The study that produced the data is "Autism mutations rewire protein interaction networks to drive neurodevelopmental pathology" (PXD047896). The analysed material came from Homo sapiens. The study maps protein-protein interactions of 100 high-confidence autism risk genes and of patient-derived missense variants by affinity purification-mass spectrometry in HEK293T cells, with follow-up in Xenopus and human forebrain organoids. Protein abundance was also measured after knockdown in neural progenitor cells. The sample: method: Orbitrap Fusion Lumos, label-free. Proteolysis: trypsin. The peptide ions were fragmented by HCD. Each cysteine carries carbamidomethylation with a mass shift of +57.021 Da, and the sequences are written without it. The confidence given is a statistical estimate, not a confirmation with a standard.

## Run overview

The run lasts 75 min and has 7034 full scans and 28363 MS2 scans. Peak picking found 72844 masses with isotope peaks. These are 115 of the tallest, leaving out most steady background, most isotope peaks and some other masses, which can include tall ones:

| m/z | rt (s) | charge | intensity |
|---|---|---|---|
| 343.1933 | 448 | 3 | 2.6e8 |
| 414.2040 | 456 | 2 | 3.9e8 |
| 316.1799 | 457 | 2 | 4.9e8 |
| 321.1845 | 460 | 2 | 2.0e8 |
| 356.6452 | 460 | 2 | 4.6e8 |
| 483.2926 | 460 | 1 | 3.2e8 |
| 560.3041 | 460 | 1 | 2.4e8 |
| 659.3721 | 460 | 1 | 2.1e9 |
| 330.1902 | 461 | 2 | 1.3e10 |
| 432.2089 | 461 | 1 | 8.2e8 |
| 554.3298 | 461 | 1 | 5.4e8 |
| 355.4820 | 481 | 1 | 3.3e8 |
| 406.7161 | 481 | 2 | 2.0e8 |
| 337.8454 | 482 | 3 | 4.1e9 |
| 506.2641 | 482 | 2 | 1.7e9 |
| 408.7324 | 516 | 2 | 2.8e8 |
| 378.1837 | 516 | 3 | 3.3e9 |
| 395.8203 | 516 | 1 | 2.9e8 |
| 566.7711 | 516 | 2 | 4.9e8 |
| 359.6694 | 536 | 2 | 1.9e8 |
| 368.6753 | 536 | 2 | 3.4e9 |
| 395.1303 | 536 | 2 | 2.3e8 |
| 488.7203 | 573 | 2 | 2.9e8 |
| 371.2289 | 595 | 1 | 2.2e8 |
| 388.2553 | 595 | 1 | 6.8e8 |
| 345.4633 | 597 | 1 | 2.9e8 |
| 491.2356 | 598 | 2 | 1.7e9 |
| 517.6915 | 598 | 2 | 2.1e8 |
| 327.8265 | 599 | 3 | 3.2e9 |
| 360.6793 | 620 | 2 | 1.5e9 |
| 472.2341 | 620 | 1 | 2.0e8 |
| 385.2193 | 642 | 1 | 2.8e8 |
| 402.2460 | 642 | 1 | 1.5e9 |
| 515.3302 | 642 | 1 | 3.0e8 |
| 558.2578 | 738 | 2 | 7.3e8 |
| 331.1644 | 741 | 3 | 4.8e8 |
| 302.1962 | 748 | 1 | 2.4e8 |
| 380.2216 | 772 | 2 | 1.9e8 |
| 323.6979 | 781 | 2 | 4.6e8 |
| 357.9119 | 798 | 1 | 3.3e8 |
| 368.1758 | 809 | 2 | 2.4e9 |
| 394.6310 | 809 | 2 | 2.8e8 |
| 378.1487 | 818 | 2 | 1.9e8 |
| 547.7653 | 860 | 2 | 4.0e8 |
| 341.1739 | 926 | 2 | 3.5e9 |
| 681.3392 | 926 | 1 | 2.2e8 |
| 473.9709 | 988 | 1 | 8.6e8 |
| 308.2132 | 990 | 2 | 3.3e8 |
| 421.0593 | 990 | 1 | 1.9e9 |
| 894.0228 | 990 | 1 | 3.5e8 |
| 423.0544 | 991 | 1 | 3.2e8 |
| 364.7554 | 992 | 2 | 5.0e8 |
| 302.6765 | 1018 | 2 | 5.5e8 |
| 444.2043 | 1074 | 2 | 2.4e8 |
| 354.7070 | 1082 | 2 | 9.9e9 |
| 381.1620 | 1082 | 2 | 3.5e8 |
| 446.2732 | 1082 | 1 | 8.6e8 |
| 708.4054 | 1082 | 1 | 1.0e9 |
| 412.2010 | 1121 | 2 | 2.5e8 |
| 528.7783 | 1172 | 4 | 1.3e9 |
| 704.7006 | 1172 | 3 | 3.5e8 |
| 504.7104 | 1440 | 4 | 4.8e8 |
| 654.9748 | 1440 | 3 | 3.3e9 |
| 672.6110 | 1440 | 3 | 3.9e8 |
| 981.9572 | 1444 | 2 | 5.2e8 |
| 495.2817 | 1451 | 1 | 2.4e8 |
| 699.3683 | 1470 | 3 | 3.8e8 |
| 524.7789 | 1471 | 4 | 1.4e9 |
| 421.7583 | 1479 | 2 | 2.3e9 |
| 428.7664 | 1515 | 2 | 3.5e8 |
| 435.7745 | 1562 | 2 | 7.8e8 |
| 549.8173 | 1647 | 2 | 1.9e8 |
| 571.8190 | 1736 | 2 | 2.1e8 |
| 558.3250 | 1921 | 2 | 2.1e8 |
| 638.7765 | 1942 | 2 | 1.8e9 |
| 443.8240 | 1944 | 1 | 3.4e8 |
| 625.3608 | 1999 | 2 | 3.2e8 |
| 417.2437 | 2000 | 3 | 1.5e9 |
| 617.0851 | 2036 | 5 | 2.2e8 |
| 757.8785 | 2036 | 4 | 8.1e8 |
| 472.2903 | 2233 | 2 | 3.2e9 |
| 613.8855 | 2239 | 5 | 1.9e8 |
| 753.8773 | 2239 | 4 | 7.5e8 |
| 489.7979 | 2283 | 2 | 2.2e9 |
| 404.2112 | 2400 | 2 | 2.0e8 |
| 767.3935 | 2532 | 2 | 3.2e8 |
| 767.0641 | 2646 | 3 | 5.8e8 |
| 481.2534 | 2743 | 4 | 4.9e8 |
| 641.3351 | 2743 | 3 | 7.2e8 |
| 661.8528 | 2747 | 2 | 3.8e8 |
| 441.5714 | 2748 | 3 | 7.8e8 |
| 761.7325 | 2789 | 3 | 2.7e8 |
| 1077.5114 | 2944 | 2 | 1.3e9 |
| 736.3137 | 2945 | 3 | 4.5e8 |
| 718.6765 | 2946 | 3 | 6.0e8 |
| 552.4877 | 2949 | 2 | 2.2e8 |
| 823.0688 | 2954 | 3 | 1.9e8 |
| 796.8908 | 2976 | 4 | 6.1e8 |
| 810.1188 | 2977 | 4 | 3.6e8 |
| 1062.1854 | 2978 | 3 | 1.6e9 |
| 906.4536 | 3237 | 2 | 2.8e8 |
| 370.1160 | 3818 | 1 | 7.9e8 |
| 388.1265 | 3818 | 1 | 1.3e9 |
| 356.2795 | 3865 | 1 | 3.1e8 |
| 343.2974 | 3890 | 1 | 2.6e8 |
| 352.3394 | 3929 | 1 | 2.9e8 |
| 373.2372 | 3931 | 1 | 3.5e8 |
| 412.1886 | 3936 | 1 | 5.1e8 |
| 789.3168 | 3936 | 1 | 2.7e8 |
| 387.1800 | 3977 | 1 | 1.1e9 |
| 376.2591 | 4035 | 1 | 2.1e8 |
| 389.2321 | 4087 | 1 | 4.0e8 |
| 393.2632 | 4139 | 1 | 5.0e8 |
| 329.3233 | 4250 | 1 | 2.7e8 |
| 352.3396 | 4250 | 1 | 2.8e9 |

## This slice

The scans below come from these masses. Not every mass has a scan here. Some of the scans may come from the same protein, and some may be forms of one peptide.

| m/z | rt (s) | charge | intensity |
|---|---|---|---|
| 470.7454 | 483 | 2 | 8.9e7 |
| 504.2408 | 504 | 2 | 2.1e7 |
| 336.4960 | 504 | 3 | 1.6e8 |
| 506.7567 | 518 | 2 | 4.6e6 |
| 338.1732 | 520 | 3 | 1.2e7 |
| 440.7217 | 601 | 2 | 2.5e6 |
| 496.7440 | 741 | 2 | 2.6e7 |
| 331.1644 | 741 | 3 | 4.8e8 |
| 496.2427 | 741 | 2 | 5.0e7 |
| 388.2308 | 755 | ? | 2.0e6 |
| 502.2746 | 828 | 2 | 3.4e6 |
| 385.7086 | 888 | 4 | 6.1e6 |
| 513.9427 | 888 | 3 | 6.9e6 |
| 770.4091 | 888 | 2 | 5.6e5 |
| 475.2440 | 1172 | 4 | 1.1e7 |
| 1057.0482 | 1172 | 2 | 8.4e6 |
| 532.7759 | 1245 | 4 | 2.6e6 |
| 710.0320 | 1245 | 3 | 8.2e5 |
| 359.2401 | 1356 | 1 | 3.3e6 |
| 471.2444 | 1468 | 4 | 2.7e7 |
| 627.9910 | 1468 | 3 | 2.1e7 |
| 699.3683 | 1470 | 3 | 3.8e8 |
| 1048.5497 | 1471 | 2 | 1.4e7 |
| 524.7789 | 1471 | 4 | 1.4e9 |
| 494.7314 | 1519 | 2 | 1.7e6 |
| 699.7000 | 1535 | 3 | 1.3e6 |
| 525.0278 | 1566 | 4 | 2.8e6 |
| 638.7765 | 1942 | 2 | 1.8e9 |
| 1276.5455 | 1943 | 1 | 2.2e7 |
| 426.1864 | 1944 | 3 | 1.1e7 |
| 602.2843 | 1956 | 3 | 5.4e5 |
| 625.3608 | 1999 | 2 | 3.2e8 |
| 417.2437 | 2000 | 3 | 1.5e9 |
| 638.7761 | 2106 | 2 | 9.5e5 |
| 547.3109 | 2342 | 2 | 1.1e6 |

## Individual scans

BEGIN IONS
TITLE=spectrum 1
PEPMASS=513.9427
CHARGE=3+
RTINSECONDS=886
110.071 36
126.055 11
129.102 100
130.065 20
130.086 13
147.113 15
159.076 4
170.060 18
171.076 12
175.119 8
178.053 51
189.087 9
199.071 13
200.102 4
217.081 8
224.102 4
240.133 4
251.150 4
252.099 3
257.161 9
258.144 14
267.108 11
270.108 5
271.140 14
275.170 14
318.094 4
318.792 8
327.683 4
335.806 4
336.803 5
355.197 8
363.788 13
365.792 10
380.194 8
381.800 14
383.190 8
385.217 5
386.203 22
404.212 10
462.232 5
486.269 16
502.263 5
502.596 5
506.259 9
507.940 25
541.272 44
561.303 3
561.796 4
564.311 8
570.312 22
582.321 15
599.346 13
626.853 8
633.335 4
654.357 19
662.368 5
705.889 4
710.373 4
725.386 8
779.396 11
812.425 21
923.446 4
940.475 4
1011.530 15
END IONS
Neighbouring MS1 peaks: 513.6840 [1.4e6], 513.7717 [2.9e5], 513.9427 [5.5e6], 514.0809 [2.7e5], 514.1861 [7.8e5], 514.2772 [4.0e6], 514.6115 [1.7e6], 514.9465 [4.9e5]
Annotation: 147.113 is y1 +K | 275.170 is y2 +Q | 404.212 is y3 +E | 541.272 is y4 +H | 271.140 is y4^2 | 654.357 is y5 +L | 327.683 is y5^2 | 725.386 is y6 +A | 812.425 is y7 +S | 940.475 is y8 +Q | 1011.530 is y9 +A | 506.259 is y9^2 | 570.312 is y10^2 +K | 626.853 is y11^2 +L | 662.368 is y12^2 +A | 705.889 is y13^2 +S | 217.081 is b2 +ES | 129.102 is y1-18 | 130.086 is y1-17 | 257.161 is y2-18 | 258.144 is y2-17 | 386.203 is y3-18 | 923.446 is y8-17 | 462.232 is y8-17^2 | 561.303 is y10-18^2 | 561.796 is y10-17^2 | 199.071 is b2-18 | 270.108 is b3-18 | 383.190 is b4-18 | 582.321 is b6-18 | 189.087 is a2 | 507.940 is prec-18^3 | 159.076 is internal SA | 200.102 is internal AQ | 251.150 is internal LH | 267.108 is internal HE | 380.194 is internal LHE | 110.071 is immonium H
First choice: ESALKAQSALHEQK [very high, 99%]
From: CUGBP Elav-like family member 4 (CELF4, Q9BZC1)

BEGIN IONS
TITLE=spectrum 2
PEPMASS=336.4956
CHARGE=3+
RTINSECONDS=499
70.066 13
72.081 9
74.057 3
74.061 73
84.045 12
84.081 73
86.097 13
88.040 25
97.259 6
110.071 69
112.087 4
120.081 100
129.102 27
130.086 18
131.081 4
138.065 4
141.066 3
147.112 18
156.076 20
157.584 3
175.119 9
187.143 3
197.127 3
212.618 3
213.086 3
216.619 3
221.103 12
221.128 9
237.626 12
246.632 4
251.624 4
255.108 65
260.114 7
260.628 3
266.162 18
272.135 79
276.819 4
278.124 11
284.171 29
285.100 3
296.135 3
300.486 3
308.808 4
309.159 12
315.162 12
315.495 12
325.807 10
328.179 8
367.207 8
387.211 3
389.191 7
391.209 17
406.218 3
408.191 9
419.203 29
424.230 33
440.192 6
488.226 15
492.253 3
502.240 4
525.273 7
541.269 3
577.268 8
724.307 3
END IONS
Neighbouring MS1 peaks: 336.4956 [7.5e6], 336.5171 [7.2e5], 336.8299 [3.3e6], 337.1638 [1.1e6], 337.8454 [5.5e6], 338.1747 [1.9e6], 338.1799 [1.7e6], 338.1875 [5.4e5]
Annotation: 147.112 is y1 +K | 74.061 is y1^2 | 284.171 is y2 +H | 488.226 is y4 +GM(ox) | 272.135 is b2 +DR | 419.203 is b3 +F | 260.628 is b4^2 +T | 577.268 is b5 +G | 724.307 is b6 +M(ox) | 129.102 is y1-18 | 130.086 is y1-17 | 266.162 is y2-18 | 367.207 is y3-64 | 424.230 is y4-64 | 525.273 is y5-64 | 255.108 is b2-17 | 502.240 is b4-18 | 251.624 is b4-18^2 | 88.040 is a1 | 391.209 is a3 | 315.162 is prec-64^3 | 285.100 is internal M(ox)H | 84.081 is immonium K-17 | 110.071 is immonium H | 112.087 is immonium R-17 | 120.081 is immonium F | 315.495 is prec-64^3 M+1
First choice: DRFTGM(ox)HK [very high, 99%]
From: CUGBP Elav-like family member 4 (CELF4, Q9BZC1)

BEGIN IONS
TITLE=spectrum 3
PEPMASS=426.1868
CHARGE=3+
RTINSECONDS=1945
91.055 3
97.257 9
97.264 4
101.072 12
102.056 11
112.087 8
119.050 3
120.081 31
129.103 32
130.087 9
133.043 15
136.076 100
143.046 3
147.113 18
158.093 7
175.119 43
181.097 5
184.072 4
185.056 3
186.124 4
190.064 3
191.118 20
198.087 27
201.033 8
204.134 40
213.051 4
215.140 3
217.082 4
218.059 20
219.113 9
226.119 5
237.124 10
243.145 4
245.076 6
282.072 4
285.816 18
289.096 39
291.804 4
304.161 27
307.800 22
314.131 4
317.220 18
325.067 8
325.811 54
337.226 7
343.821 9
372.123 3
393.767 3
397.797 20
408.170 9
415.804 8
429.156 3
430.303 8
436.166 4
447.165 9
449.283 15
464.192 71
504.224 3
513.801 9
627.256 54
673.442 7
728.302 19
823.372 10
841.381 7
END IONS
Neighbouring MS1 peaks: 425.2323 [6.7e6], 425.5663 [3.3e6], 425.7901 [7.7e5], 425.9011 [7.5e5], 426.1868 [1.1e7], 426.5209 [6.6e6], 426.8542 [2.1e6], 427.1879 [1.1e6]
Annotation: 175.119 is y1 +R | 304.161 is y2 +E | 464.192 is y3 +C | 627.256 is y4 +Y | 314.131 is y4^2 | 728.302 is y5 +T | 841.381 is y6 +L | 218.059 is b2 +GC | 289.096 is b3 +A | 436.166 is b4 +F | 158.093 is y1-17 | 447.165 is y3-17 | 823.372 is y6-18 | 190.064 is a2 | 408.170 is a4 | 191.118 is internal AF-28 | 215.140 is internal LT | 219.113 is internal AF | 102.056 is immonium E | 112.087 is immonium R-17 | 120.081 is immonium F | 133.043 is immonium C(cam) | 136.076 is immonium Y
First choice: GCAFLTYCER [very high, 99%]
From: CUGBP Elav-like family member 4 (CELF4, Q9BZC1)

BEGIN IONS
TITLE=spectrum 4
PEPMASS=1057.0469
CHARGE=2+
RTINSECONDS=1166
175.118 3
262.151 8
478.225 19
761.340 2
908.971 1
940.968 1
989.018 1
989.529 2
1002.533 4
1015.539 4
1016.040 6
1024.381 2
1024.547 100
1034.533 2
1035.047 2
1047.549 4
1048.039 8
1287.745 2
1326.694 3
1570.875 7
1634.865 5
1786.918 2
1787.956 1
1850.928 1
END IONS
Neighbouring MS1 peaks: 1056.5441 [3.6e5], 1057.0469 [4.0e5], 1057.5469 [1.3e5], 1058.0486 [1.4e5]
Annotation: 175.118 is y1 +R | 262.151 is y2 +S | 478.225 is y4 +SE | 761.340 is y7 +PAD | 1326.694 is y12 | 1634.865 is b15 | 1850.928 is b17 +SE | 940.968 is y17-17^2 | 1287.745 is b12-64 | 1570.875 is b15-64 | 1024.547 is prec-64^2 | 1048.039 is prec-17^2
First choice: TLPGM(ox)NRPIQVKPADSESR selected as M+1 [moderate, 70%]; or TLP(ox)GMNRPIQVKPADSESR selected as M+1 [very low, 20%]
From: CUGBP Elav-like family member 4 (CELF4, Q9BZC1) (or a close relative)

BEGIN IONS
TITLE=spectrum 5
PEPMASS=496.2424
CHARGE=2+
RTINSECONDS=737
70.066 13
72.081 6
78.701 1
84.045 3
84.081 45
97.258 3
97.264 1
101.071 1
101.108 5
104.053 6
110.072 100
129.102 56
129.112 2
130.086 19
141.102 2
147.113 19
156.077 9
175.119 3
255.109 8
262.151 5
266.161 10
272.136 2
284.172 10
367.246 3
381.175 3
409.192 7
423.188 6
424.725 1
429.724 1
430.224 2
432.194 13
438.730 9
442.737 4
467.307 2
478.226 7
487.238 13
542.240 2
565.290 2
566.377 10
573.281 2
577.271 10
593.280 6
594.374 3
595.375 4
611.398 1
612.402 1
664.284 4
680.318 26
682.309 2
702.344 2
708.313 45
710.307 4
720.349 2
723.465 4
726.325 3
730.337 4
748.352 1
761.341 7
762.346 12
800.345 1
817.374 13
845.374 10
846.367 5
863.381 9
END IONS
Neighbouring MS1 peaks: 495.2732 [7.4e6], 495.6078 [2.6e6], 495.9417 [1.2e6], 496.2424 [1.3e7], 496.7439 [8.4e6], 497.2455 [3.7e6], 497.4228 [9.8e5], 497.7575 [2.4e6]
Compared with scan 2, this peptide measures about 15.99 Da lighter. The peaks in common include scan 2's b2, b5, y1 and y2. Moved by the same mass: that scan's b6 to 708.313.
Annotation: 147.113 is y1 +K | 284.172 is y2 +H | 573.281 is y5 +TGM | 720.349 is y6 +F | 438.730 is y7^2 +R | 272.136 is b2 +DR | 577.271 is b5 +FTG | 708.313 is b6 +M | 845.374 is b7 +H | 423.188 is b7^2 | 129.102 is y1-18 | 130.086 is y1-17 | 266.161 is y2-18 | 702.344 is y6-18 | 429.724 is y7-18^2 | 255.109 is b2-17 | 680.318 is a6 | 817.374 is a7 | 487.238 is prec-18^2 | 84.081 is immonium K-17 | 101.108 is immonium K | 104.053 is immonium M | 110.072 is immonium H | 129.112 is immonium R
First choice: DRFTGMHK [very high, 98%]
From: CUGBP Elav-like family member 4 (CELF4, Q9BZC1)

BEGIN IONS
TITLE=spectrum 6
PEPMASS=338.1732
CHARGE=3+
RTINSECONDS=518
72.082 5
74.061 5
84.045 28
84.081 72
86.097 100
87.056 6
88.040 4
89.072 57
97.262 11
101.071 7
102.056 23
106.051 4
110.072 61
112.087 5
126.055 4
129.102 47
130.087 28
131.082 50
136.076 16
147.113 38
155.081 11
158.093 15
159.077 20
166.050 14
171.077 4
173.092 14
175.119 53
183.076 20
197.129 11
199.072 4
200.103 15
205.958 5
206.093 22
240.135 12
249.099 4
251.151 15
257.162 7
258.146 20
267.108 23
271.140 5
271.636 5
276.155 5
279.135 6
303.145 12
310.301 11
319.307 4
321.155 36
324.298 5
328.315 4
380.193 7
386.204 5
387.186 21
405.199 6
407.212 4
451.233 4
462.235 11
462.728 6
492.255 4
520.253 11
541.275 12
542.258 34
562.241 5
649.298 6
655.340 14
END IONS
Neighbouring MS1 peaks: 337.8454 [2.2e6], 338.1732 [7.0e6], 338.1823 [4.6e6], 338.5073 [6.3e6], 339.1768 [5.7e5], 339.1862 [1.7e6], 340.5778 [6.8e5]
Annotation: 147.113 is y1 +K | 74.061 is y1^2 | 276.155 is y2 +Q(deam) | 405.199 is y3 +E | 542.258 is y4 +H | 271.636 is y4^2 | 655.340 is y5 +L | 407.212 is y7^2 +SA | 200.103 is b2 +AQ | 129.102 is y1-18 | 130.087 is y1-17 | 258.146 is y2-18 | 387.186 is y3-18 | 462.235 is y8-18^2 | 462.728 is y8-17^2 | 183.076 is b2-17 | 380.193 is internal LHE | 451.233 is internal ALHE | 84.045 is immonium E-18 | 84.081 is immonium K-17 | 86.097 is immonium L/I | 101.071 is immonium Q | 102.056 is immonium E | 110.072 is immonium H
First choice: AQSALHEQ(deam)K [very high, 98%]
From: CUGBP Elav-like family member 4 (CELF4, Q9BZC1) (or a close relative)

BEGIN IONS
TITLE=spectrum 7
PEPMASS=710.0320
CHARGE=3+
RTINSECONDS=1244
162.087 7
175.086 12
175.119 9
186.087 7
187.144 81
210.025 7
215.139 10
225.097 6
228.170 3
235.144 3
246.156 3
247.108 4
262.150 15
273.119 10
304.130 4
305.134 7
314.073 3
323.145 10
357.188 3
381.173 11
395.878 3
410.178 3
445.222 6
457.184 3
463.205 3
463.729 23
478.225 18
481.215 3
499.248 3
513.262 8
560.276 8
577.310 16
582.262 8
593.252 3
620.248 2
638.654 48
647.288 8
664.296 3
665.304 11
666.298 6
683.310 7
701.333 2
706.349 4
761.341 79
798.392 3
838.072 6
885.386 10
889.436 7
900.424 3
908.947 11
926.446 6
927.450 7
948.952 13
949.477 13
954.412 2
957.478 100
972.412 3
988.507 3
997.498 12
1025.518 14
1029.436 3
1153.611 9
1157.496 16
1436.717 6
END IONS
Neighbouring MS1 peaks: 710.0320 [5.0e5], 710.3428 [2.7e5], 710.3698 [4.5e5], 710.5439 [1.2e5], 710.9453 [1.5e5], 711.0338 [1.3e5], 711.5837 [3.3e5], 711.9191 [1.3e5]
Annotation: 175.119 is y1 +R | 262.150 is y2 +S | 478.225 is y4 +SE | 593.252 is y5 +D | 761.341 is y7 +PA | 381.173 is y7^2 | 889.436 is y8 +K | 445.222 is y8^2 | 988.507 is y9 +V | 908.947 is y16^2 | 957.478 is y17^2 +P | 638.654 is y17^3 | 215.139 is b2 +TL | 187.144 is a2 | 228.170 is internal VK
First choice: TLPGM(diox)NRPIQVKPADSESR [high, 85%]
From: CUGBP Elav-like family member 4 (CELF4, Q9BZC1) (or a close relative)

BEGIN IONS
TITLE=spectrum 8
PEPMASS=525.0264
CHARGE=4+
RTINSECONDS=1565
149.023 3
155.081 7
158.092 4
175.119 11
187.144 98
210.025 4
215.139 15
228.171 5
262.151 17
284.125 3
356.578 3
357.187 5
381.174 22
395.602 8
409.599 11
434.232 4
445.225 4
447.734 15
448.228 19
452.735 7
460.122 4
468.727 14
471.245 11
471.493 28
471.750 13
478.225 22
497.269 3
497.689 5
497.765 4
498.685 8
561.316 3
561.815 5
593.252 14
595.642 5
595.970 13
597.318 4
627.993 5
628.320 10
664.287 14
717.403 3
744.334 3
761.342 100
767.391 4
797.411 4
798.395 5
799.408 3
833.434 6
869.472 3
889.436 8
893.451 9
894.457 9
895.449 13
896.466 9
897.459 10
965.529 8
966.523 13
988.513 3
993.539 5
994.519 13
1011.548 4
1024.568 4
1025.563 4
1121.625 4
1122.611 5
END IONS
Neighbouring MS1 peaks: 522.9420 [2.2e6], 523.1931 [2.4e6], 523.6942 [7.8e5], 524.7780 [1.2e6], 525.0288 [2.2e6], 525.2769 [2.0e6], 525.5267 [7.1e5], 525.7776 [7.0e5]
Compared with scan 7, this peptide measures about 31.00 Da lighter. Shared peaks include that scan's y2, y4, y5, y7, y7^2, y8, y8^2 and y9. Shifted by that mass, divided by the ion's charge: scan 7's y16^2 to 893.451, y17^3 to 628.320.
Annotation: 175.119 is y1 +R | 262.151 is y2 +S | 478.225 is y4 +SE | 593.252 is y5 +D | 664.287 is y6 +A | 761.342 is y7 +P | 381.174 is y7^2 | 889.436 is y8 +K | 445.225 is y8^2 | 988.513 is y9 +V | 893.451 is y16^2 | 595.970 is y16^3 | 628.320 is y17^3 +P | 471.493 is y17^4 | 215.139 is b2 +TL | 717.403 is b13^2 | 158.092 is y1-17 | 187.144 is a2 | 155.081 is internal PG | 228.171 is internal VK | 284.125 is internal PAD
First choice: TLPGMN(deam)RPIQVKPADSESR [low, 50%]; or TLPGMNRPIQ(deam)VKPADSESR [low, 40%]
From: CUGBP Elav-like family member 4 (CELF4, Q9BZC1) (or a close relative)

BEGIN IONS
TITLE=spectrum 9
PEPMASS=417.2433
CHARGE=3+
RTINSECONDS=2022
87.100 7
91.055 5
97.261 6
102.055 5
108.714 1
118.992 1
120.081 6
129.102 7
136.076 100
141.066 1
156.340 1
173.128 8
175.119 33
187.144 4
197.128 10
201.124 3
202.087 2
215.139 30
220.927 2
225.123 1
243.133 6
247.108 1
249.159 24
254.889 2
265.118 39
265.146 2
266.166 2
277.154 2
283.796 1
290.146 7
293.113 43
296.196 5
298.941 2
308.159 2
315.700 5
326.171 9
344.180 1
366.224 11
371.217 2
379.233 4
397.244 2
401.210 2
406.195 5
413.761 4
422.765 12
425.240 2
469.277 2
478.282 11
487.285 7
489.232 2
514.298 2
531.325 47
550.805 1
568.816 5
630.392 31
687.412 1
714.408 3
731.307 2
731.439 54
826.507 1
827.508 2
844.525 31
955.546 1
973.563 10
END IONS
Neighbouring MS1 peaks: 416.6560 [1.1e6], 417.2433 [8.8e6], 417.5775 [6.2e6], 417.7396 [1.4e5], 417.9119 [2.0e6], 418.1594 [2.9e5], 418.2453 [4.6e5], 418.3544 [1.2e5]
Annotation: 175.119 is y1 +R | 290.146 is y2 +D | 531.325 is y4 +LK | 266.166 is y4^2 | 630.392 is y5 +V | 315.700 is y5^2 | 731.439 is y6 +T | 366.224 is y6^2 | 844.525 is y7 +L | 422.765 is y7^2 | 973.563 is y8 +E | 487.285 is y8^2 | 568.816 is y9^2 +Y | 277.154 is b2 +IY | 406.195 is b3 +E | 401.210 is y3-17 | 514.298 is y4-17 | 714.408 is y6-17 | 826.507 is y7-18 | 413.761 is y7-18^2 | 955.546 is y8-18 | 478.282 is y8-18^2 | 249.159 is a2 | 173.128 is internal TV-28 | 187.144 is internal LT-28 | 197.128 is internal LT-18 | 201.124 is internal TV | 215.139 is internal LT | 225.123 is internal EL-18 | 243.133 is internal EL | 265.118 is internal YE-28 | 293.113 is internal YE | 326.171 is internal ELT-18 | 344.180 is internal ELT | 102.055 is immonium E | 136.076 is immonium Y
First choice: IYELTVLKDR [very high, 99%]
From: CUGBP Elav-like family member 4 (CELF4, Q9BZC1) (or a close relative)

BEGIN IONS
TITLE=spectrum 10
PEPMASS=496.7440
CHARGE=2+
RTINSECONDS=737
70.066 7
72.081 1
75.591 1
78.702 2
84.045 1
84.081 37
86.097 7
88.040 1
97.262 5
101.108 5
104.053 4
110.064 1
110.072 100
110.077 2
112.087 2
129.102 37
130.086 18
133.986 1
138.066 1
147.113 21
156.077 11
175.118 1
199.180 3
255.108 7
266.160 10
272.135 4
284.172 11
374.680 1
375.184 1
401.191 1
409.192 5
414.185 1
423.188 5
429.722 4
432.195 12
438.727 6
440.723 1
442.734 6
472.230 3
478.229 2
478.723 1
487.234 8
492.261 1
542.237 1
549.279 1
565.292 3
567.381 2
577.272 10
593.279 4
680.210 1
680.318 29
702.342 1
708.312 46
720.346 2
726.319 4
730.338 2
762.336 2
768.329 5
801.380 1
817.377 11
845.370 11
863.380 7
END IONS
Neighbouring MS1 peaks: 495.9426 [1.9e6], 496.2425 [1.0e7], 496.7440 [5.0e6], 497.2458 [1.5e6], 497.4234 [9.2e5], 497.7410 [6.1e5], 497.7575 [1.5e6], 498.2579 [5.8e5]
Annotation: 147.113 is y1 +K | 284.172 is y2 +H | 472.230 is y4 +GM | 720.346 is y6 +FT | 438.727 is y7^2 +R | 272.135 is b2 +DR | 577.272 is b5 +FTG | 708.312 is b6 +M | 845.370 is b7 +H | 423.188 is b7^2 | 129.102 is y1-18 | 130.086 is y1-17 | 266.160 is y2-18 | 702.342 is y6-18 | 429.722 is y7-18^2 | 255.108 is b2-17 | 401.191 is b3-18 | 414.185 is b7-18^2 | 88.040 is a1 | 549.279 is a5 | 680.318 is a6 | 817.377 is a7 | 487.234 is prec-18^2 | 84.081 is immonium K-17 | 101.108 is immonium K | 104.053 is immonium M | 110.072 is immonium H | 112.087 is immonium R-17
First choice: DRFTGMHK selected as M+1 [very high, 99%]
From: CUGBP Elav-like family member 4 (CELF4, Q9BZC1)

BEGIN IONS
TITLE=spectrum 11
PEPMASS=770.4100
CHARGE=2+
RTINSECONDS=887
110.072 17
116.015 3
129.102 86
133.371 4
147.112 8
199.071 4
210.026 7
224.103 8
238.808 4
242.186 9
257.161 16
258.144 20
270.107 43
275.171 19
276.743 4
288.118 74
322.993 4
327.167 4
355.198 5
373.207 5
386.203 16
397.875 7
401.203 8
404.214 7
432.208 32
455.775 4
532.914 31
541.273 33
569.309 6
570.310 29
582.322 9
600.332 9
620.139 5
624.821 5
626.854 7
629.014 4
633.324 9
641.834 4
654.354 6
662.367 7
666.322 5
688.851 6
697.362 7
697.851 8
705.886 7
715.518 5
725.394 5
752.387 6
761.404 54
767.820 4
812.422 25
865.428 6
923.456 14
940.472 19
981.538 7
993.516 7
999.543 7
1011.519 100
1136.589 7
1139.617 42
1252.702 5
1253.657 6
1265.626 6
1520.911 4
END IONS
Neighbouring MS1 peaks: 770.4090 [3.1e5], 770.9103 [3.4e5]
Same neutral mass as scan 1, at another charge and at about the same time. Shared peaks include that scan's y6, y7, y8, y9, y10^2, y11^2, y12^2 and y13^2.
Annotation: 147.112 is y1 +K | 275.171 is y2 +Q | 404.214 is y3 +E | 541.273 is y4 +H | 654.354 is y5 +L | 725.394 is y6 +A | 812.422 is y7 +S | 940.472 is y8 +Q | 1011.519 is y9 +A | 1139.617 is y10 +K | 570.310 is y10^2 | 1252.702 is y11 +L | 626.854 is y11^2 | 662.367 is y12^2 +A | 705.886 is y13^2 +S | 288.118 is b3 +ESA | 401.203 is b4 +L | 600.332 is b6 +KA | 999.543 is b10 | 1136.589 is b11 +H | 1265.626 is b12 +E | 633.324 is b12^2 | 697.362 is b13^2 +Q | 129.102 is y1-18 | 257.161 is y2-18 | 258.144 is y2-17 | 386.203 is y3-18 | 923.456 is y8-17 | 993.516 is y9-18 | 199.071 is b2-18 | 270.107 is b3-18 | 582.322 is b6-18 | 981.538 is b10-18 | 624.821 is b12-17^2 | 688.851 is b13-17^2 | 373.207 is a4 | 761.404 is prec-18^2 | 242.186 is internal LK | 110.072 is immonium H
First choice: ESALKAQSALHEQK [very high, 99%]
From: CUGBP Elav-like family member 4 (CELF4, Q9BZC1)

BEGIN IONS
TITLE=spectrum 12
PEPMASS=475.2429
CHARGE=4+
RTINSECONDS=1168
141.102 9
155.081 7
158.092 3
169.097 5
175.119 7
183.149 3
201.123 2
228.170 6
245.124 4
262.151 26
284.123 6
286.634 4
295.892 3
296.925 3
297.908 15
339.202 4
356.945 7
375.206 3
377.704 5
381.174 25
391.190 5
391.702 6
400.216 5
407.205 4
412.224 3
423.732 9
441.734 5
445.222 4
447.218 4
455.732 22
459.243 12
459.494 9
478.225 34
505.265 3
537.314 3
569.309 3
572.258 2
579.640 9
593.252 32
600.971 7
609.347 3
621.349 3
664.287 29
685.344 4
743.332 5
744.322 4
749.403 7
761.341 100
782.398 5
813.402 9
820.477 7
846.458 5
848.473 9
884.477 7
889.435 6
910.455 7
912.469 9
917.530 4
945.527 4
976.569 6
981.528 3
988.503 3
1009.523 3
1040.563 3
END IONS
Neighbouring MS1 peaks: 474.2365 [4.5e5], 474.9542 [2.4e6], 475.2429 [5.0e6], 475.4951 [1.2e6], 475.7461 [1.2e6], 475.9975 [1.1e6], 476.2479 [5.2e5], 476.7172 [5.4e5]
Against scan 7, the neutral mass is about 230.13 Da lighter. Recurring here: that scan's y2, y4, y5, y7, y7^2, y8, y8^2 and y9.
Annotation: 175.119 is y1 +R | 262.151 is y2 +S | 391.190 is y3 +E | 478.225 is y4 +S | 593.252 is y5 +D | 664.287 is y6 +A | 761.341 is y7 +P | 381.174 is y7^2 | 889.435 is y8 +K | 445.222 is y8^2 | 988.503 is y9 +V | 600.971 is y16^3 | 155.081 is b2 +PG | 572.258 is b5 +M(ox)NR | 286.634 is b5^2 | 782.398 is b7 +PI | 391.702 is b7^2 | 910.455 is b8 +Q | 455.732 is b8^2 | 1009.523 is b9 +V | 505.265 is b9^2 | 569.309 is b10^2 +K | 412.224 is b11^3 +P | 158.092 is y1-17 | 245.124 is y2-17 | 743.332 is y7-18 | 744.322 is y7-17 | 846.458 is b8-64 | 447.218 is b8-17^2 | 945.527 is b9-64 | 981.528 is a9 | 459.243 is prec-64^4 | 141.102 is internal PA-28 | 169.097 is internal PA | 228.170 is internal VK | 284.123 is internal PAD | 339.202 is internal PIQ | 459.494 is prec-64^4 M+1
First choice: PGM(ox)NRPIQVKPADSESR [high, 95%]
From: CUGBP Elav-like family member 4 (CELF4, Q9BZC1) (or a close relative)

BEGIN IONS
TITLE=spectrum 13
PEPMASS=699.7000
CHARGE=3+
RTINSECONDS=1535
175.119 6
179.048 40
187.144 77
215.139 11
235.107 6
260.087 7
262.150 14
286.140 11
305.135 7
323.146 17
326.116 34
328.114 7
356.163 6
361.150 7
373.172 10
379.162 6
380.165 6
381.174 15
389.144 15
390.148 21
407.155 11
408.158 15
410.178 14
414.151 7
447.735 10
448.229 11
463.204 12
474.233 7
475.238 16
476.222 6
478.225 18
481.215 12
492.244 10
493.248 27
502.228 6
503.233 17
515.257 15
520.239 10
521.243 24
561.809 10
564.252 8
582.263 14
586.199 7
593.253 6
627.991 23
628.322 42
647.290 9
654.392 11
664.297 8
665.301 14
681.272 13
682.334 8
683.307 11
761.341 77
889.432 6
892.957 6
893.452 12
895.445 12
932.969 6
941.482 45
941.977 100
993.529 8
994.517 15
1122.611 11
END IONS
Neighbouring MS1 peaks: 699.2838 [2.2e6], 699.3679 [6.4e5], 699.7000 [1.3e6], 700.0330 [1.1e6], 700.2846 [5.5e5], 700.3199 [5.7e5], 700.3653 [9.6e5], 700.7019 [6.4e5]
Annotation: 175.119 is y1 +R | 262.150 is y2 +S | 478.225 is y4 +SE | 593.253 is y5 +D | 761.341 is y7 +PA | 381.174 is y7^2 | 889.432 is y8 +K | 892.957 is y16^2 | 941.482 is y17^2 +P | 627.991 is y17^3 | 215.139 is b2 +TL | 932.969 is y17-17^2 | 187.144 is a2 | 628.322 is y17^3 M+1 | 893.452 is y16^2 M+1 | 941.977 is y17^2 M+1
First choice: TLPGMNRPIQVKPADSESR selected as M+1 [moderate, 75%]; or TLPGMN(deam)RPIQVKPADSESR [very low, 10%]; or TLPGMNRPIQ(deam)VKPADSESR [very low, 5%]
From: CUGBP Elav-like family member 4 (CELF4, Q9BZC1) (or a close relative)

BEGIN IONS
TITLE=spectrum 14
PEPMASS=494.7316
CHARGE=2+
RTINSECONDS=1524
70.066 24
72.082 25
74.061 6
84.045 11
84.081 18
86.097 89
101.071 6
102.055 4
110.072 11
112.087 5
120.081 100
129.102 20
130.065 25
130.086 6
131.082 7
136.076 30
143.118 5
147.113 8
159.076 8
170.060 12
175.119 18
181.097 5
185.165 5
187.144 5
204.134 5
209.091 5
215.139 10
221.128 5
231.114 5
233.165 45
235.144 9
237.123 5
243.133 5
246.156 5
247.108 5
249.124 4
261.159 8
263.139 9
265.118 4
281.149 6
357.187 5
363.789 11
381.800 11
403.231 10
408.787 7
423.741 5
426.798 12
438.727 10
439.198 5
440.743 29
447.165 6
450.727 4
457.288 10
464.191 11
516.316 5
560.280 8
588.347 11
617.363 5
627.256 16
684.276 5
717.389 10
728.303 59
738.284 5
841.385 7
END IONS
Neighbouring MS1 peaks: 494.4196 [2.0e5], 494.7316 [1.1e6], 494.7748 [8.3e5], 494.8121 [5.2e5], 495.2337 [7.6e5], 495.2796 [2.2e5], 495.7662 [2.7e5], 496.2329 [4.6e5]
Compared with scan 3, the neutral mass is about 288.09 Da lighter. Shared peaks include scan 3's y1, y3, y4, y5 and y6.
Annotation: 175.119 is y1 +R | 464.191 is y3 +CE | 627.256 is y4 +Y | 728.303 is y5 +T | 841.385 is y6 +L | 261.159 is b2 +FL | 447.165 is y3-17 | 233.165 is a2 | 187.144 is internal LT-28 | 215.139 is internal LT | 237.123 is internal TY-28 | 247.108 is internal TY-18 | 265.118 is internal TY | 74.061 is immonium T | 84.045 is immonium E-18 | 86.097 is immonium L/I | 102.055 is immonium E | 112.087 is immonium R-17 | 120.081 is immonium F | 136.076 is immonium Y
First choice: FLTYCER [very high, 98%]
From: CUGBP Elav-like family member 4 (CELF4, Q9BZC1)

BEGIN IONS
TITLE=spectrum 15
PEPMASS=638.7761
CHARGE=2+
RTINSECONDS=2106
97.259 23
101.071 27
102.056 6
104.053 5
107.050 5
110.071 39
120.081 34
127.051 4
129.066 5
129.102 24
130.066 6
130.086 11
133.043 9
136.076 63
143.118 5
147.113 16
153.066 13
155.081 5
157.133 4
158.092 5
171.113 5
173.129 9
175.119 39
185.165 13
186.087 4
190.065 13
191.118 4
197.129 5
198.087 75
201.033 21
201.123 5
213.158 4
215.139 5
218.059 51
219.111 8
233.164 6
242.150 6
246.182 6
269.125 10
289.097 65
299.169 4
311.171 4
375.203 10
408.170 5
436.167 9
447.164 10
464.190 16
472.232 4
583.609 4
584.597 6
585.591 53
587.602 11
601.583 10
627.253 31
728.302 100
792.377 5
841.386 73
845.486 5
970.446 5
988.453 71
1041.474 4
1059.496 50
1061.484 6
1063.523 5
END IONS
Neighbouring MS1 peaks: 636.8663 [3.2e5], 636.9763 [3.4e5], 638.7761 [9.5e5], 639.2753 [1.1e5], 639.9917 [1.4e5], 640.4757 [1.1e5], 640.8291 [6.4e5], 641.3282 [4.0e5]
The same neutral mass as scan 3, in a different charge state, but 3 min later. Recurring here: scan 3's b2, b3, b4, y1, y3, y4, y5 and y6.
Annotation: 175.119 is y1 +R | 464.190 is y3 +CE | 627.253 is y4 +Y | 728.302 is y5 +T | 841.386 is y6 +L | 988.453 is y7 +F | 1059.496 is y8 +A | 218.059 is b2 +GC | 289.097 is b3 +A | 436.167 is b4 +F | 158.092 is y1-17 | 447.164 is y3-17 | 970.446 is y7-18 | 1041.474 is y8-18 | 190.065 is a2 | 408.170 is a4 | 191.118 is internal AF-28 | 197.129 is internal LT-18 | 215.139 is internal LT | 219.111 is internal AF | 102.056 is immonium E | 120.081 is immonium F | 133.043 is immonium C(cam) | 136.076 is immonium Y
First choice: GCAFLTYCER [very high, 99%]
From: CUGBP Elav-like family member 4 (CELF4, Q9BZC1)

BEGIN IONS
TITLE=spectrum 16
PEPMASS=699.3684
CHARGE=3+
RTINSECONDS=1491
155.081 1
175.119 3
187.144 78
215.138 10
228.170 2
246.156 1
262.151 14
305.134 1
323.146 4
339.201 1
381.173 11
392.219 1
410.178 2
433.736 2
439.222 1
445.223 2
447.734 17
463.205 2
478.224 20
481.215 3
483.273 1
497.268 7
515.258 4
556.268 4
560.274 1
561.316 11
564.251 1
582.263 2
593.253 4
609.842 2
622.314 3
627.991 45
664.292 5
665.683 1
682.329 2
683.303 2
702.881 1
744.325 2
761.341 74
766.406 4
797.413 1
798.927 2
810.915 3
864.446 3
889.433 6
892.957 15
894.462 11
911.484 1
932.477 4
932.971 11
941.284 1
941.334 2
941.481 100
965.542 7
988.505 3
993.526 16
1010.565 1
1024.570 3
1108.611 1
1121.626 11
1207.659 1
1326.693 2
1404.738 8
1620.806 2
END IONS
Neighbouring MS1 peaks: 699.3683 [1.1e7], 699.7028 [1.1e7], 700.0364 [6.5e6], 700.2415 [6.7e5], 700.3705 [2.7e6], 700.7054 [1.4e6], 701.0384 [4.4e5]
Compared with scan 7, the neutral mass is about 31.99 Da lighter. Shared peaks include that scan's y2, y4, y5, y7, y7^2, y8, y8^2 and y9. Shifted by that mass, divided by the ion's charge: scan 7's y16^2 to 892.957, y17^2 to 941.481, y17^3 to 627.991.
Annotation: 175.119 is y1 +R | 262.151 is y2 +S | 478.224 is y4 +SE | 593.253 is y5 +D | 664.292 is y6 +A | 761.341 is y7 +P | 381.173 is y7^2 | 889.433 is y8 +K | 445.223 is y8^2 | 988.505 is y9 +V | 1326.693 is y12 +PIQ | 798.927 is y14^2 +NR | 864.446 is y15^2 +M | 892.957 is y16^2 +G | 941.481 is y17^2 +P | 627.991 is y17^3 | 665.683 is y18^3 +L | 215.138 is b2 +TL | 1207.659 is b11 | 932.477 is y17-18^2 | 932.971 is y17-17^2 | 187.144 is a2 | 155.081 is internal PG | 228.170 is internal VK | 339.201 is internal PIQ | 556.268 is internal PGMNR
First choice: TLPGMNRPIQVKPADSESR [very high, 99%]
From: CUGBP Elav-like family member 4 (CELF4, Q9BZC1) (or a close relative)

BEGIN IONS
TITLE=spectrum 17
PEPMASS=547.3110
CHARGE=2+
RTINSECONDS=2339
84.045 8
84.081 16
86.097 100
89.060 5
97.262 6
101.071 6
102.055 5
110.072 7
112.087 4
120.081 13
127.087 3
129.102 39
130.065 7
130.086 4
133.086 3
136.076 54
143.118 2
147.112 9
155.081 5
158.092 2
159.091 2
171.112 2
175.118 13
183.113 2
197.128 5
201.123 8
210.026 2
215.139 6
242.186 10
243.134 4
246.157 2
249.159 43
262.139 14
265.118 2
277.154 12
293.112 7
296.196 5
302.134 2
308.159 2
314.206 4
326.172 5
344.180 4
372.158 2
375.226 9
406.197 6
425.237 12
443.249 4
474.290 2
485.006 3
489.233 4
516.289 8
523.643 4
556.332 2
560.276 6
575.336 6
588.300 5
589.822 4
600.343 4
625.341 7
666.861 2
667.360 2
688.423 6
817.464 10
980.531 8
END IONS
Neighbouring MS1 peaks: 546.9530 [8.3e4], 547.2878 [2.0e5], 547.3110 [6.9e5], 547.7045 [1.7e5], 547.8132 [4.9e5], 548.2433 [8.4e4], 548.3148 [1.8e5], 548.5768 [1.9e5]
Against scan 9, this peptide measures about 156.10 Da lighter. The peaks in common include scan 9's b2 and b3. Shifted by that mass: that scan's y4 to 375.226 (y3 here), y5 to 474.290 (y4 here), y6 to 575.336 (y5 here), y7 to 688.423 (y6 here), y8 to 817.464 (y7 here).
Annotation: 262.139 is y2 +KD | 375.226 is y3 +L | 474.290 is y4 +V | 575.336 is y5 +T | 688.423 is y6 +L | 817.464 is y7 +E | 980.531 is y8 +Y | 277.154 is b2 +IY | 406.197 is b3 +E | 249.159 is a2 | 183.113 is internal TV-18 | 197.128 is internal LT-18 | 201.123 is internal TV | 215.139 is internal LT | 242.186 is internal LK | 243.134 is internal EL | 265.118 is internal YE-28 | 293.112 is internal YE | 296.196 is internal LTV-18 | 314.206 is internal LTV | 326.172 is internal ELT-18 | 344.180 is internal ELT | 443.249 is internal ELTV | 84.045 is immonium E-18 | 84.081 is immonium K-17 | 86.097 is immonium L/I | 102.055 is immonium E | 136.076 is immonium Y
First choice: IYELTVLKD [very high, 99%]
From: CUGBP Elav-like family member 4 (CELF4, Q9BZC1) (or a close relative)

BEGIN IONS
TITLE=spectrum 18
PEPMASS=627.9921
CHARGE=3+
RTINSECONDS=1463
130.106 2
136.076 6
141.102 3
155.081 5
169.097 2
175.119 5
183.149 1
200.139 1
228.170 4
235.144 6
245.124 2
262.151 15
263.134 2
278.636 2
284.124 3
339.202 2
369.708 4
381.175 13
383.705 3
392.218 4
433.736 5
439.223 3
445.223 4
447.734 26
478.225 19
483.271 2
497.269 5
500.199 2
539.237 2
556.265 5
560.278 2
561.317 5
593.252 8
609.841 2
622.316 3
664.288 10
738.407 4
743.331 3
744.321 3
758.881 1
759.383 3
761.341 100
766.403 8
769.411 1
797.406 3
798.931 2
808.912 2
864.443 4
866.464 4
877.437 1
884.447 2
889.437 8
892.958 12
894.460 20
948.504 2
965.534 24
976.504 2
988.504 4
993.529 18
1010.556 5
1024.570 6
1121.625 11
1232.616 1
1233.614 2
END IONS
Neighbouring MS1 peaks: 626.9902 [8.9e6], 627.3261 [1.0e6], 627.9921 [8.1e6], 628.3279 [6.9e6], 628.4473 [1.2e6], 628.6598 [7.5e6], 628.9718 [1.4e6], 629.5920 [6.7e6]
Relative to scan 12, this peptide measures about 15.99 Da lighter. Shared peaks include scan 12's y4, y5, y6, y7, y7^2, y8, y8^2 and y9. Shifted by that mass, divided by the ion's charge: scan 12's b5 to 556.265, b5^2 to 278.636, b7 to 766.403, b7^2 to 383.705, b8 to 894.460.
Annotation: 175.119 is y1 +R | 262.151 is y2 +S | 478.225 is y4 +SE | 593.252 is y5 +D | 664.288 is y6 +A | 761.341 is y7 +P | 381.175 is y7^2 | 889.437 is y8 +K | 445.223 is y8^2 | 988.504 is y9 +V | 798.931 is y14^2 | 864.443 is y15^2 +M | 892.958 is y16^2 +G | 155.081 is b2 +PG | 556.265 is b5 +MNR | 278.636 is b5^2 | 766.403 is b7 +PI | 383.705 is b7^2 | 894.460 is b8 +Q | 447.734 is b8^2 | 993.529 is b9 +V | 497.269 is b9^2 | 1121.625 is b10 +K | 561.317 is b10^2 | 609.841 is b11^2 +P | 245.124 is y2-17 | 743.331 is y7-18 | 744.321 is y7-17 | 884.447 is y16-17^2 | 539.237 is b5-17 | 877.437 is b8-17 | 439.223 is b8-17^2 | 976.504 is b9-17 | 738.407 is a7 | 866.464 is a8 | 965.534 is a9 | 622.316 is prec-17^3 | 141.102 is internal PA-28 | 169.097 is internal PA | 228.170 is internal VK | 284.124 is internal PAD | 339.202 is internal PIQ | 500.199 is internal PADSE
First choice: PGMNRPIQVKPADSESR [very high, 99%]
From: CUGBP Elav-like family member 4 (CELF4, Q9BZC1) (or a close relative)

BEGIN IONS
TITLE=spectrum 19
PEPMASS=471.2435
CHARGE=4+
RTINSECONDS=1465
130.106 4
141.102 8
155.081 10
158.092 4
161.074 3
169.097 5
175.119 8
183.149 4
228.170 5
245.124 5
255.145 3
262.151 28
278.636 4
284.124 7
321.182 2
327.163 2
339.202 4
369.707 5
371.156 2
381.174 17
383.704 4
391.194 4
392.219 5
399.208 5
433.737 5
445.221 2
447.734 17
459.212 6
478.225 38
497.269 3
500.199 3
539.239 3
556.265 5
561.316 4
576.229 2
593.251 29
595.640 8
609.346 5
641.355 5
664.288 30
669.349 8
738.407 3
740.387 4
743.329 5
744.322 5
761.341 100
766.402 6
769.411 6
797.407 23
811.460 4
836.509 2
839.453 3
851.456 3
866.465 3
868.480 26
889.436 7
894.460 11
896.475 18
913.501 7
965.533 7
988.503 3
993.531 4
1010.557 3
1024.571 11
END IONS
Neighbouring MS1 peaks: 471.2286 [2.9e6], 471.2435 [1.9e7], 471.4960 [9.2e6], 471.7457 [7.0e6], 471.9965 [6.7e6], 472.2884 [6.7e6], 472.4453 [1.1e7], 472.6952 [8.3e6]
The same neutral mass as scan 18, in a different charge state and at about the same time. The peaks in common include that scan's y4, y5, y6, y7, y7^2, y8, y8^2 and y9.
Annotation: 175.119 is y1 +R | 262.151 is y2 +S | 391.194 is y3 +E | 478.225 is y4 +S | 593.251 is y5 +D | 664.288 is y6 +A | 761.341 is y7 +P | 381.174 is y7^2 | 889.436 is y8 +K | 445.221 is y8^2 | 988.503 is y9 +V | 595.640 is y16^3 | 155.081 is b2 +PG | 556.265 is b5 +MNR | 278.636 is b5^2 | 327.163 is b6^2 +P | 766.402 is b7 +I | 383.704 is b7^2 | 894.460 is b8 +Q | 447.734 is b8^2 | 993.531 is b9 +V | 497.269 is b9^2 | 561.316 is b10^2 +K | 158.092 is y1-17 | 245.124 is y2-17 | 576.229 is y5-17 | 743.329 is y7-18 | 744.322 is y7-17 | 539.239 is b5-17 | 738.407 is a7 | 866.465 is a8 | 965.533 is a9 | 141.102 is internal PA-28 | 169.097 is internal PA | 228.170 is internal VK | 284.124 is internal PAD | 339.202 is internal PIQ | 371.156 is internal PADS | 459.212 is internal GMNR | 500.199 is internal PADSE
First choice: PGMNRPIQVKPADSESR [very high, 99%]
From: CUGBP Elav-like family member 4 (CELF4, Q9BZC1) (or a close relative)

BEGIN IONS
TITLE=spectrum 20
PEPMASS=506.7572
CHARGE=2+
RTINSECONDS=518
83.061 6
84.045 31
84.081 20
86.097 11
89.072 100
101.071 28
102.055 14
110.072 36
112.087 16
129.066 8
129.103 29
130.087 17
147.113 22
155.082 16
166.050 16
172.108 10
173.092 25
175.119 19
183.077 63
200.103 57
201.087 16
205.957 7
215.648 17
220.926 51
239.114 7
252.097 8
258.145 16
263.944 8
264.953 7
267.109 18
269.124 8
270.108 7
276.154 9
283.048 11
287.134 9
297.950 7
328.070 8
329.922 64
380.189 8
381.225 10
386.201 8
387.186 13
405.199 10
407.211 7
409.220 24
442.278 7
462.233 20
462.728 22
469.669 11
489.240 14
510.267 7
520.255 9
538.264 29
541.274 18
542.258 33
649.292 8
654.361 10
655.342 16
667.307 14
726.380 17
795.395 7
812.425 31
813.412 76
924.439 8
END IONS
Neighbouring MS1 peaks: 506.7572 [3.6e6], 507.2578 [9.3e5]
The same neutral mass as scan 6, at another charge and at about the same time. Shared peaks include scan 6's b2, y1, y2, y3, y4, y5 and y7^2.
Annotation: 147.113 is y1 +K | 276.154 is y2 +Q(deam) | 405.199 is y3 +E | 542.258 is y4 +H | 655.342 is y5 +L | 726.380 is y6 +A | 813.412 is y7 +S | 407.211 is y7^2 | 200.103 is b2 +AQ | 287.134 is b3 +S | 129.103 is y1-18 | 130.087 is y1-17 | 258.145 is y2-18 | 387.186 is y3-18 | 795.395 is y7-18 | 924.439 is y8-17 | 462.233 is y8-18^2 | 462.728 is y8-17^2 | 183.077 is b2-17 | 269.124 is b3-18 | 270.108 is b3-17 | 172.108 is a2 | 409.220 is internal SALH | 84.045 is immonium E-18 | 84.081 is immonium K-17 | 86.097 is immonium L/I | 101.071 is immonium Q | 102.055 is immonium E | 110.072 is immonium H
First choice: AQSALHEQ(deam)K [very high, 99%]
From: CUGBP Elav-like family member 4 (CELF4, Q9BZC1) (or a close relative)

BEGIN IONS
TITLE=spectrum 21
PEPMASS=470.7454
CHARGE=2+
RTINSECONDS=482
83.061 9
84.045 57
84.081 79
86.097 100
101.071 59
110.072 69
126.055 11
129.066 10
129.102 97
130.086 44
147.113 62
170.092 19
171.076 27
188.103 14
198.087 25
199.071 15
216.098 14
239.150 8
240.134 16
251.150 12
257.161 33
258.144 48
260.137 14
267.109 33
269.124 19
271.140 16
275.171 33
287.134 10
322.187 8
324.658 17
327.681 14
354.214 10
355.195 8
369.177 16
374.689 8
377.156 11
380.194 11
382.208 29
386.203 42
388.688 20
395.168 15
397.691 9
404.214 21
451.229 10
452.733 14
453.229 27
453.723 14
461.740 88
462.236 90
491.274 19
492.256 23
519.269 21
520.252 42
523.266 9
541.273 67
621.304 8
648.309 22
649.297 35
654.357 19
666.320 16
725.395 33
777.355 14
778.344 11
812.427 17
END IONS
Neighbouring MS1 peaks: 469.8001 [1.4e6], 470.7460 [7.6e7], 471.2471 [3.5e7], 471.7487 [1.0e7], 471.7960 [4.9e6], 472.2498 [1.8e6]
Relative to scan 11, the neutral mass is about 599.33 Da lighter. The peaks in common include that scan's y1, y2, y3, y4, y5, y6 and y7. Moved by the same mass, divided by the ion's charge: scan 11's b13^2 to 397.691 (b7^2 here).
Annotation: 147.113 is y1 +K | 275.171 is y2 +Q | 404.214 is y3 +E | 541.273 is y4 +H | 271.140 is y4^2 | 654.357 is y5 +L | 327.681 is y5^2 | 725.395 is y6 +A | 812.427 is y7 +S | 216.098 is b2 +QS | 287.134 is b3 +A | 666.320 is b6 +LHE | 397.691 is b7^2 +Q | 129.102 is y1-18 | 130.086 is y1-17 | 257.161 is y2-18 | 258.144 is y2-17 | 386.203 is y3-18 | 523.266 is y4-18 | 198.087 is b2-18 | 199.071 is b2-17 | 269.124 is b3-18 | 382.208 is b4-18 | 519.269 is b5-18 | 520.252 is b5-17 | 260.137 is b5-18^2 | 648.309 is b6-18 | 649.297 is b6-17 | 324.658 is b6-18^2 | 777.355 is b7-17 | 388.688 is b7-18^2 | 101.071 is a1 | 188.103 is a2 | 461.740 is prec-18^2 | 462.236 is prec-17^2 | 251.150 is internal LH | 267.109 is internal HE | 322.187 is internal ALH | 377.156 is internal HEQ-18 | 380.194 is internal LHE | 395.168 is internal HEQ | 451.229 is internal ALHE | 84.045 is immonium E-18 | 84.081 is immonium K-17 | 86.097 is immonium L/I | 110.072 is immonium H
First choice: QSALHEQK [very high, 99%]
From: CUGBP Elav-like family member 4 (CELF4, Q9BZC1) (or a close relative)

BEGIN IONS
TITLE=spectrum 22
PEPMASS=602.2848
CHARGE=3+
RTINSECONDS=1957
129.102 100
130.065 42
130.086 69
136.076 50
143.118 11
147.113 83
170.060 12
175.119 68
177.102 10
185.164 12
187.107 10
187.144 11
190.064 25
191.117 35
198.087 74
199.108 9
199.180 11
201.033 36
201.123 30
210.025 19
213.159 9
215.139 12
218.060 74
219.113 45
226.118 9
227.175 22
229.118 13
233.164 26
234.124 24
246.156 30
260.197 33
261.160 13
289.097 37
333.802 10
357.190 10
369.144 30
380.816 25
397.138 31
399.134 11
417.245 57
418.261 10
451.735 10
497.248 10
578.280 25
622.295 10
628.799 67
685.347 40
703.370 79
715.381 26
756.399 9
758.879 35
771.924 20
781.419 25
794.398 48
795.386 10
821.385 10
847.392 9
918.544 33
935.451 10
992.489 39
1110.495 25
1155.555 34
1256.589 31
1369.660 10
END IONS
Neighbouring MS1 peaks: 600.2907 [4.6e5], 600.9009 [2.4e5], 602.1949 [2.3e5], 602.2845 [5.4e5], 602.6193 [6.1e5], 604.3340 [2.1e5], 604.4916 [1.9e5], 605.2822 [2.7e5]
Relative to scan 3, the neutral mass is about 528.29 Da heavier. The peaks in common include scan 3's b2 and b3. Moved by the same mass, divided by the ion's charge: that scan's y3 to 992.489 (y8 here), y4 to 1155.555 (y9 here), y4^2 to 578.280 (y9^2 here), y5 to 1256.589 (y10 here), y6 to 1369.660 (y11 here).
Annotation: 147.113 is y1 +K | 260.197 is y2 +L | 418.261 is y4 +SA | 992.489 is y8 | 1155.555 is y9 +Y | 578.280 is y9^2 | 1256.589 is y10 +T | 628.799 is y10^2 | 1369.660 is y11 +L | 685.347 is y11^2 | 758.879 is y12^2 +F | 794.398 is y13^2 +A | 218.060 is b2 +GC | 289.097 is b3 +A | 129.102 is y1-18 | 130.086 is y1-17 | 201.123 is y4-17^2 | 190.064 is a2 | 136.076 is immonium Y
First choice: GCAFLTYCERESALK [very high, 99%]
From: CUGBP Elav-like family member 4 (CELF4, Q9BZC1)

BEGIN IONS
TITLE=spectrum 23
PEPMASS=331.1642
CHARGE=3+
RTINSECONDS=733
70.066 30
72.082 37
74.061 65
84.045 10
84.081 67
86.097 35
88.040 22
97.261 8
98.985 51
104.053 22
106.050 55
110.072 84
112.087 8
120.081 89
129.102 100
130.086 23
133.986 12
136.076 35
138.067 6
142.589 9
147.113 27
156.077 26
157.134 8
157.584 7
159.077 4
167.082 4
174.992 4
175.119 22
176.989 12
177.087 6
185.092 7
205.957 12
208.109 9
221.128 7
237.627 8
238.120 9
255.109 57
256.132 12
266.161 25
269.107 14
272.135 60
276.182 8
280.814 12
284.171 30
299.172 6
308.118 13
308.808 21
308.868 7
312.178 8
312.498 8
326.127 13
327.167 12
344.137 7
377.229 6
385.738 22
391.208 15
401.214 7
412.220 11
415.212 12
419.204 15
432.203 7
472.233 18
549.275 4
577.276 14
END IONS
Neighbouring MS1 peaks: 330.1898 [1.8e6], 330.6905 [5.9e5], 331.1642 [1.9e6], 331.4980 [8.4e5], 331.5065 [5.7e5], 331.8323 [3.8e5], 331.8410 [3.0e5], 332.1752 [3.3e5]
Same neutral mass as scan 5, in a different charge state and at about the same time. The peaks in common include that scan's b2, b5, y1 and y2.
Annotation: 147.113 is y1 +K | 74.061 is y1^2 | 284.171 is y2 +H | 142.589 is y2^2 | 415.212 is y3 +M | 208.109 is y3^2 | 472.233 is y4 +G | 272.135 is b2 +DR | 419.204 is b3 +F | 577.276 is b5 +TG | 129.102 is y1-18 | 130.086 is y1-17 | 266.161 is y2-18 | 255.109 is b2-17 | 88.040 is a1 | 391.208 is a3 | 549.275 is a5 | 159.077 is internal TG | 269.107 is internal MH | 326.127 is internal GMH | 84.081 is immonium K-17 | 104.053 is immonium M | 110.072 is immonium H | 112.087 is immonium R-17 | 120.081 is immonium F
First choice: DRFTGMHK [very high, 99%]
From: CUGBP Elav-like family member 4 (CELF4, Q9BZC1)

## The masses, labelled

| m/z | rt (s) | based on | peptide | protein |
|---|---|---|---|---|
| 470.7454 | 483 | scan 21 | QSALHEQK | CELF4 (or a close relative) |
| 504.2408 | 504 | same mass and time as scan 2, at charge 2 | DRFTGM(ox)HK | CELF4 |
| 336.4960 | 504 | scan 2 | DRFTGM(ox)HK | CELF4 |
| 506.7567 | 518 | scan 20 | AQSALHEQ(deam)K | CELF4 (or a close relative) |
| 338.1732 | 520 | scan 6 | AQSALHEQ(deam)K | CELF4 (or a close relative) |
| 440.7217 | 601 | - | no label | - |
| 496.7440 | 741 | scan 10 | DRFTGMHK selected as M+1 | CELF4 |
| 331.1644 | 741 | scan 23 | DRFTGMHK | CELF4 |
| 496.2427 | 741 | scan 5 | DRFTGMHK | CELF4 |
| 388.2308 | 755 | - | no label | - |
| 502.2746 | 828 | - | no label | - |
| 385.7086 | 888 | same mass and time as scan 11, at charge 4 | ESALKAQSALHEQK | CELF4 |
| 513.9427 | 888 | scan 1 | ESALKAQSALHEQK | CELF4 |
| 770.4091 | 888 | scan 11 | ESALKAQSALHEQK | CELF4 |
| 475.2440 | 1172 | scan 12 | PGM(ox)NRPIQVKPADSESR | CELF4 (or a close relative) |
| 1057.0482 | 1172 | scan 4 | TLPGM(ox)NRPIQVKPADSESR selected as M+1 (site uncertain) | CELF4 (or a close relative) |
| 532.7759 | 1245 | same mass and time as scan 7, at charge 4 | TLPGM(diox)NRPIQVKPADSESR | CELF4 (or a close relative) |
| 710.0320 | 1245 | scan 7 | TLPGM(diox)NRPIQVKPADSESR | CELF4 (or a close relative) |
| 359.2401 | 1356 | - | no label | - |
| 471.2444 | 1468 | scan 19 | PGMNRPIQVKPADSESR | CELF4 (or a close relative) |
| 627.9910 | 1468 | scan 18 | PGMNRPIQVKPADSESR | CELF4 (or a close relative) |
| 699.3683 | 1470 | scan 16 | TLPGMNRPIQVKPADSESR | CELF4 (or a close relative) |
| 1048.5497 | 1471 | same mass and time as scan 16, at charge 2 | TLPGMNRPIQVKPADSESR | CELF4 (or a close relative) |
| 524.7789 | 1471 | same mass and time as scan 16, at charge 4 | TLPGMNRPIQVKPADSESR | CELF4 (or a close relative) |
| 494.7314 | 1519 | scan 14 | FLTYCER | CELF4 |
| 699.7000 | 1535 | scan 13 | TLPGMNRPIQVKPADSESR selected as M+1 (modification uncertain) | CELF4 (or a close relative) |
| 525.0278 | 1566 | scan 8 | TLPGMN(deam)RPIQVKPADSESR (site uncertain) | CELF4 (or a close relative) |
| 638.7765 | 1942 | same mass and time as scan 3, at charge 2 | GCAFLTYCER | CELF4 |
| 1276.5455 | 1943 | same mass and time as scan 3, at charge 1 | GCAFLTYCER | CELF4 |
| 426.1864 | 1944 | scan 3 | GCAFLTYCER | CELF4 |
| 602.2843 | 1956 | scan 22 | GCAFLTYCERESALK | CELF4 |
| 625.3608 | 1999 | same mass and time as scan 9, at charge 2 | IYELTVLKDR | CELF4 (or a close relative) |
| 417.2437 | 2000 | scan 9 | IYELTVLKDR | CELF4 (or a close relative) |
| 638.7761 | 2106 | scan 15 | GCAFLTYCER | CELF4 |
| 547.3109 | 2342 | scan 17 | IYELTVLKD | CELF4 (or a close relative) |

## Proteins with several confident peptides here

- Scans 1, 2, 3, 4, 5, 6, 7, 8, 9, 10, 11, 12, 13, 14, 15, 16, 17, 18, 19, 20, 21, 22 and 23: 11 peptides of CUGBP Elav-like family member 4 (CELF4, Q9BZC1). These scans cover residues 80-138 of its 486 residues. 6 of the peptides could also come from a close relative.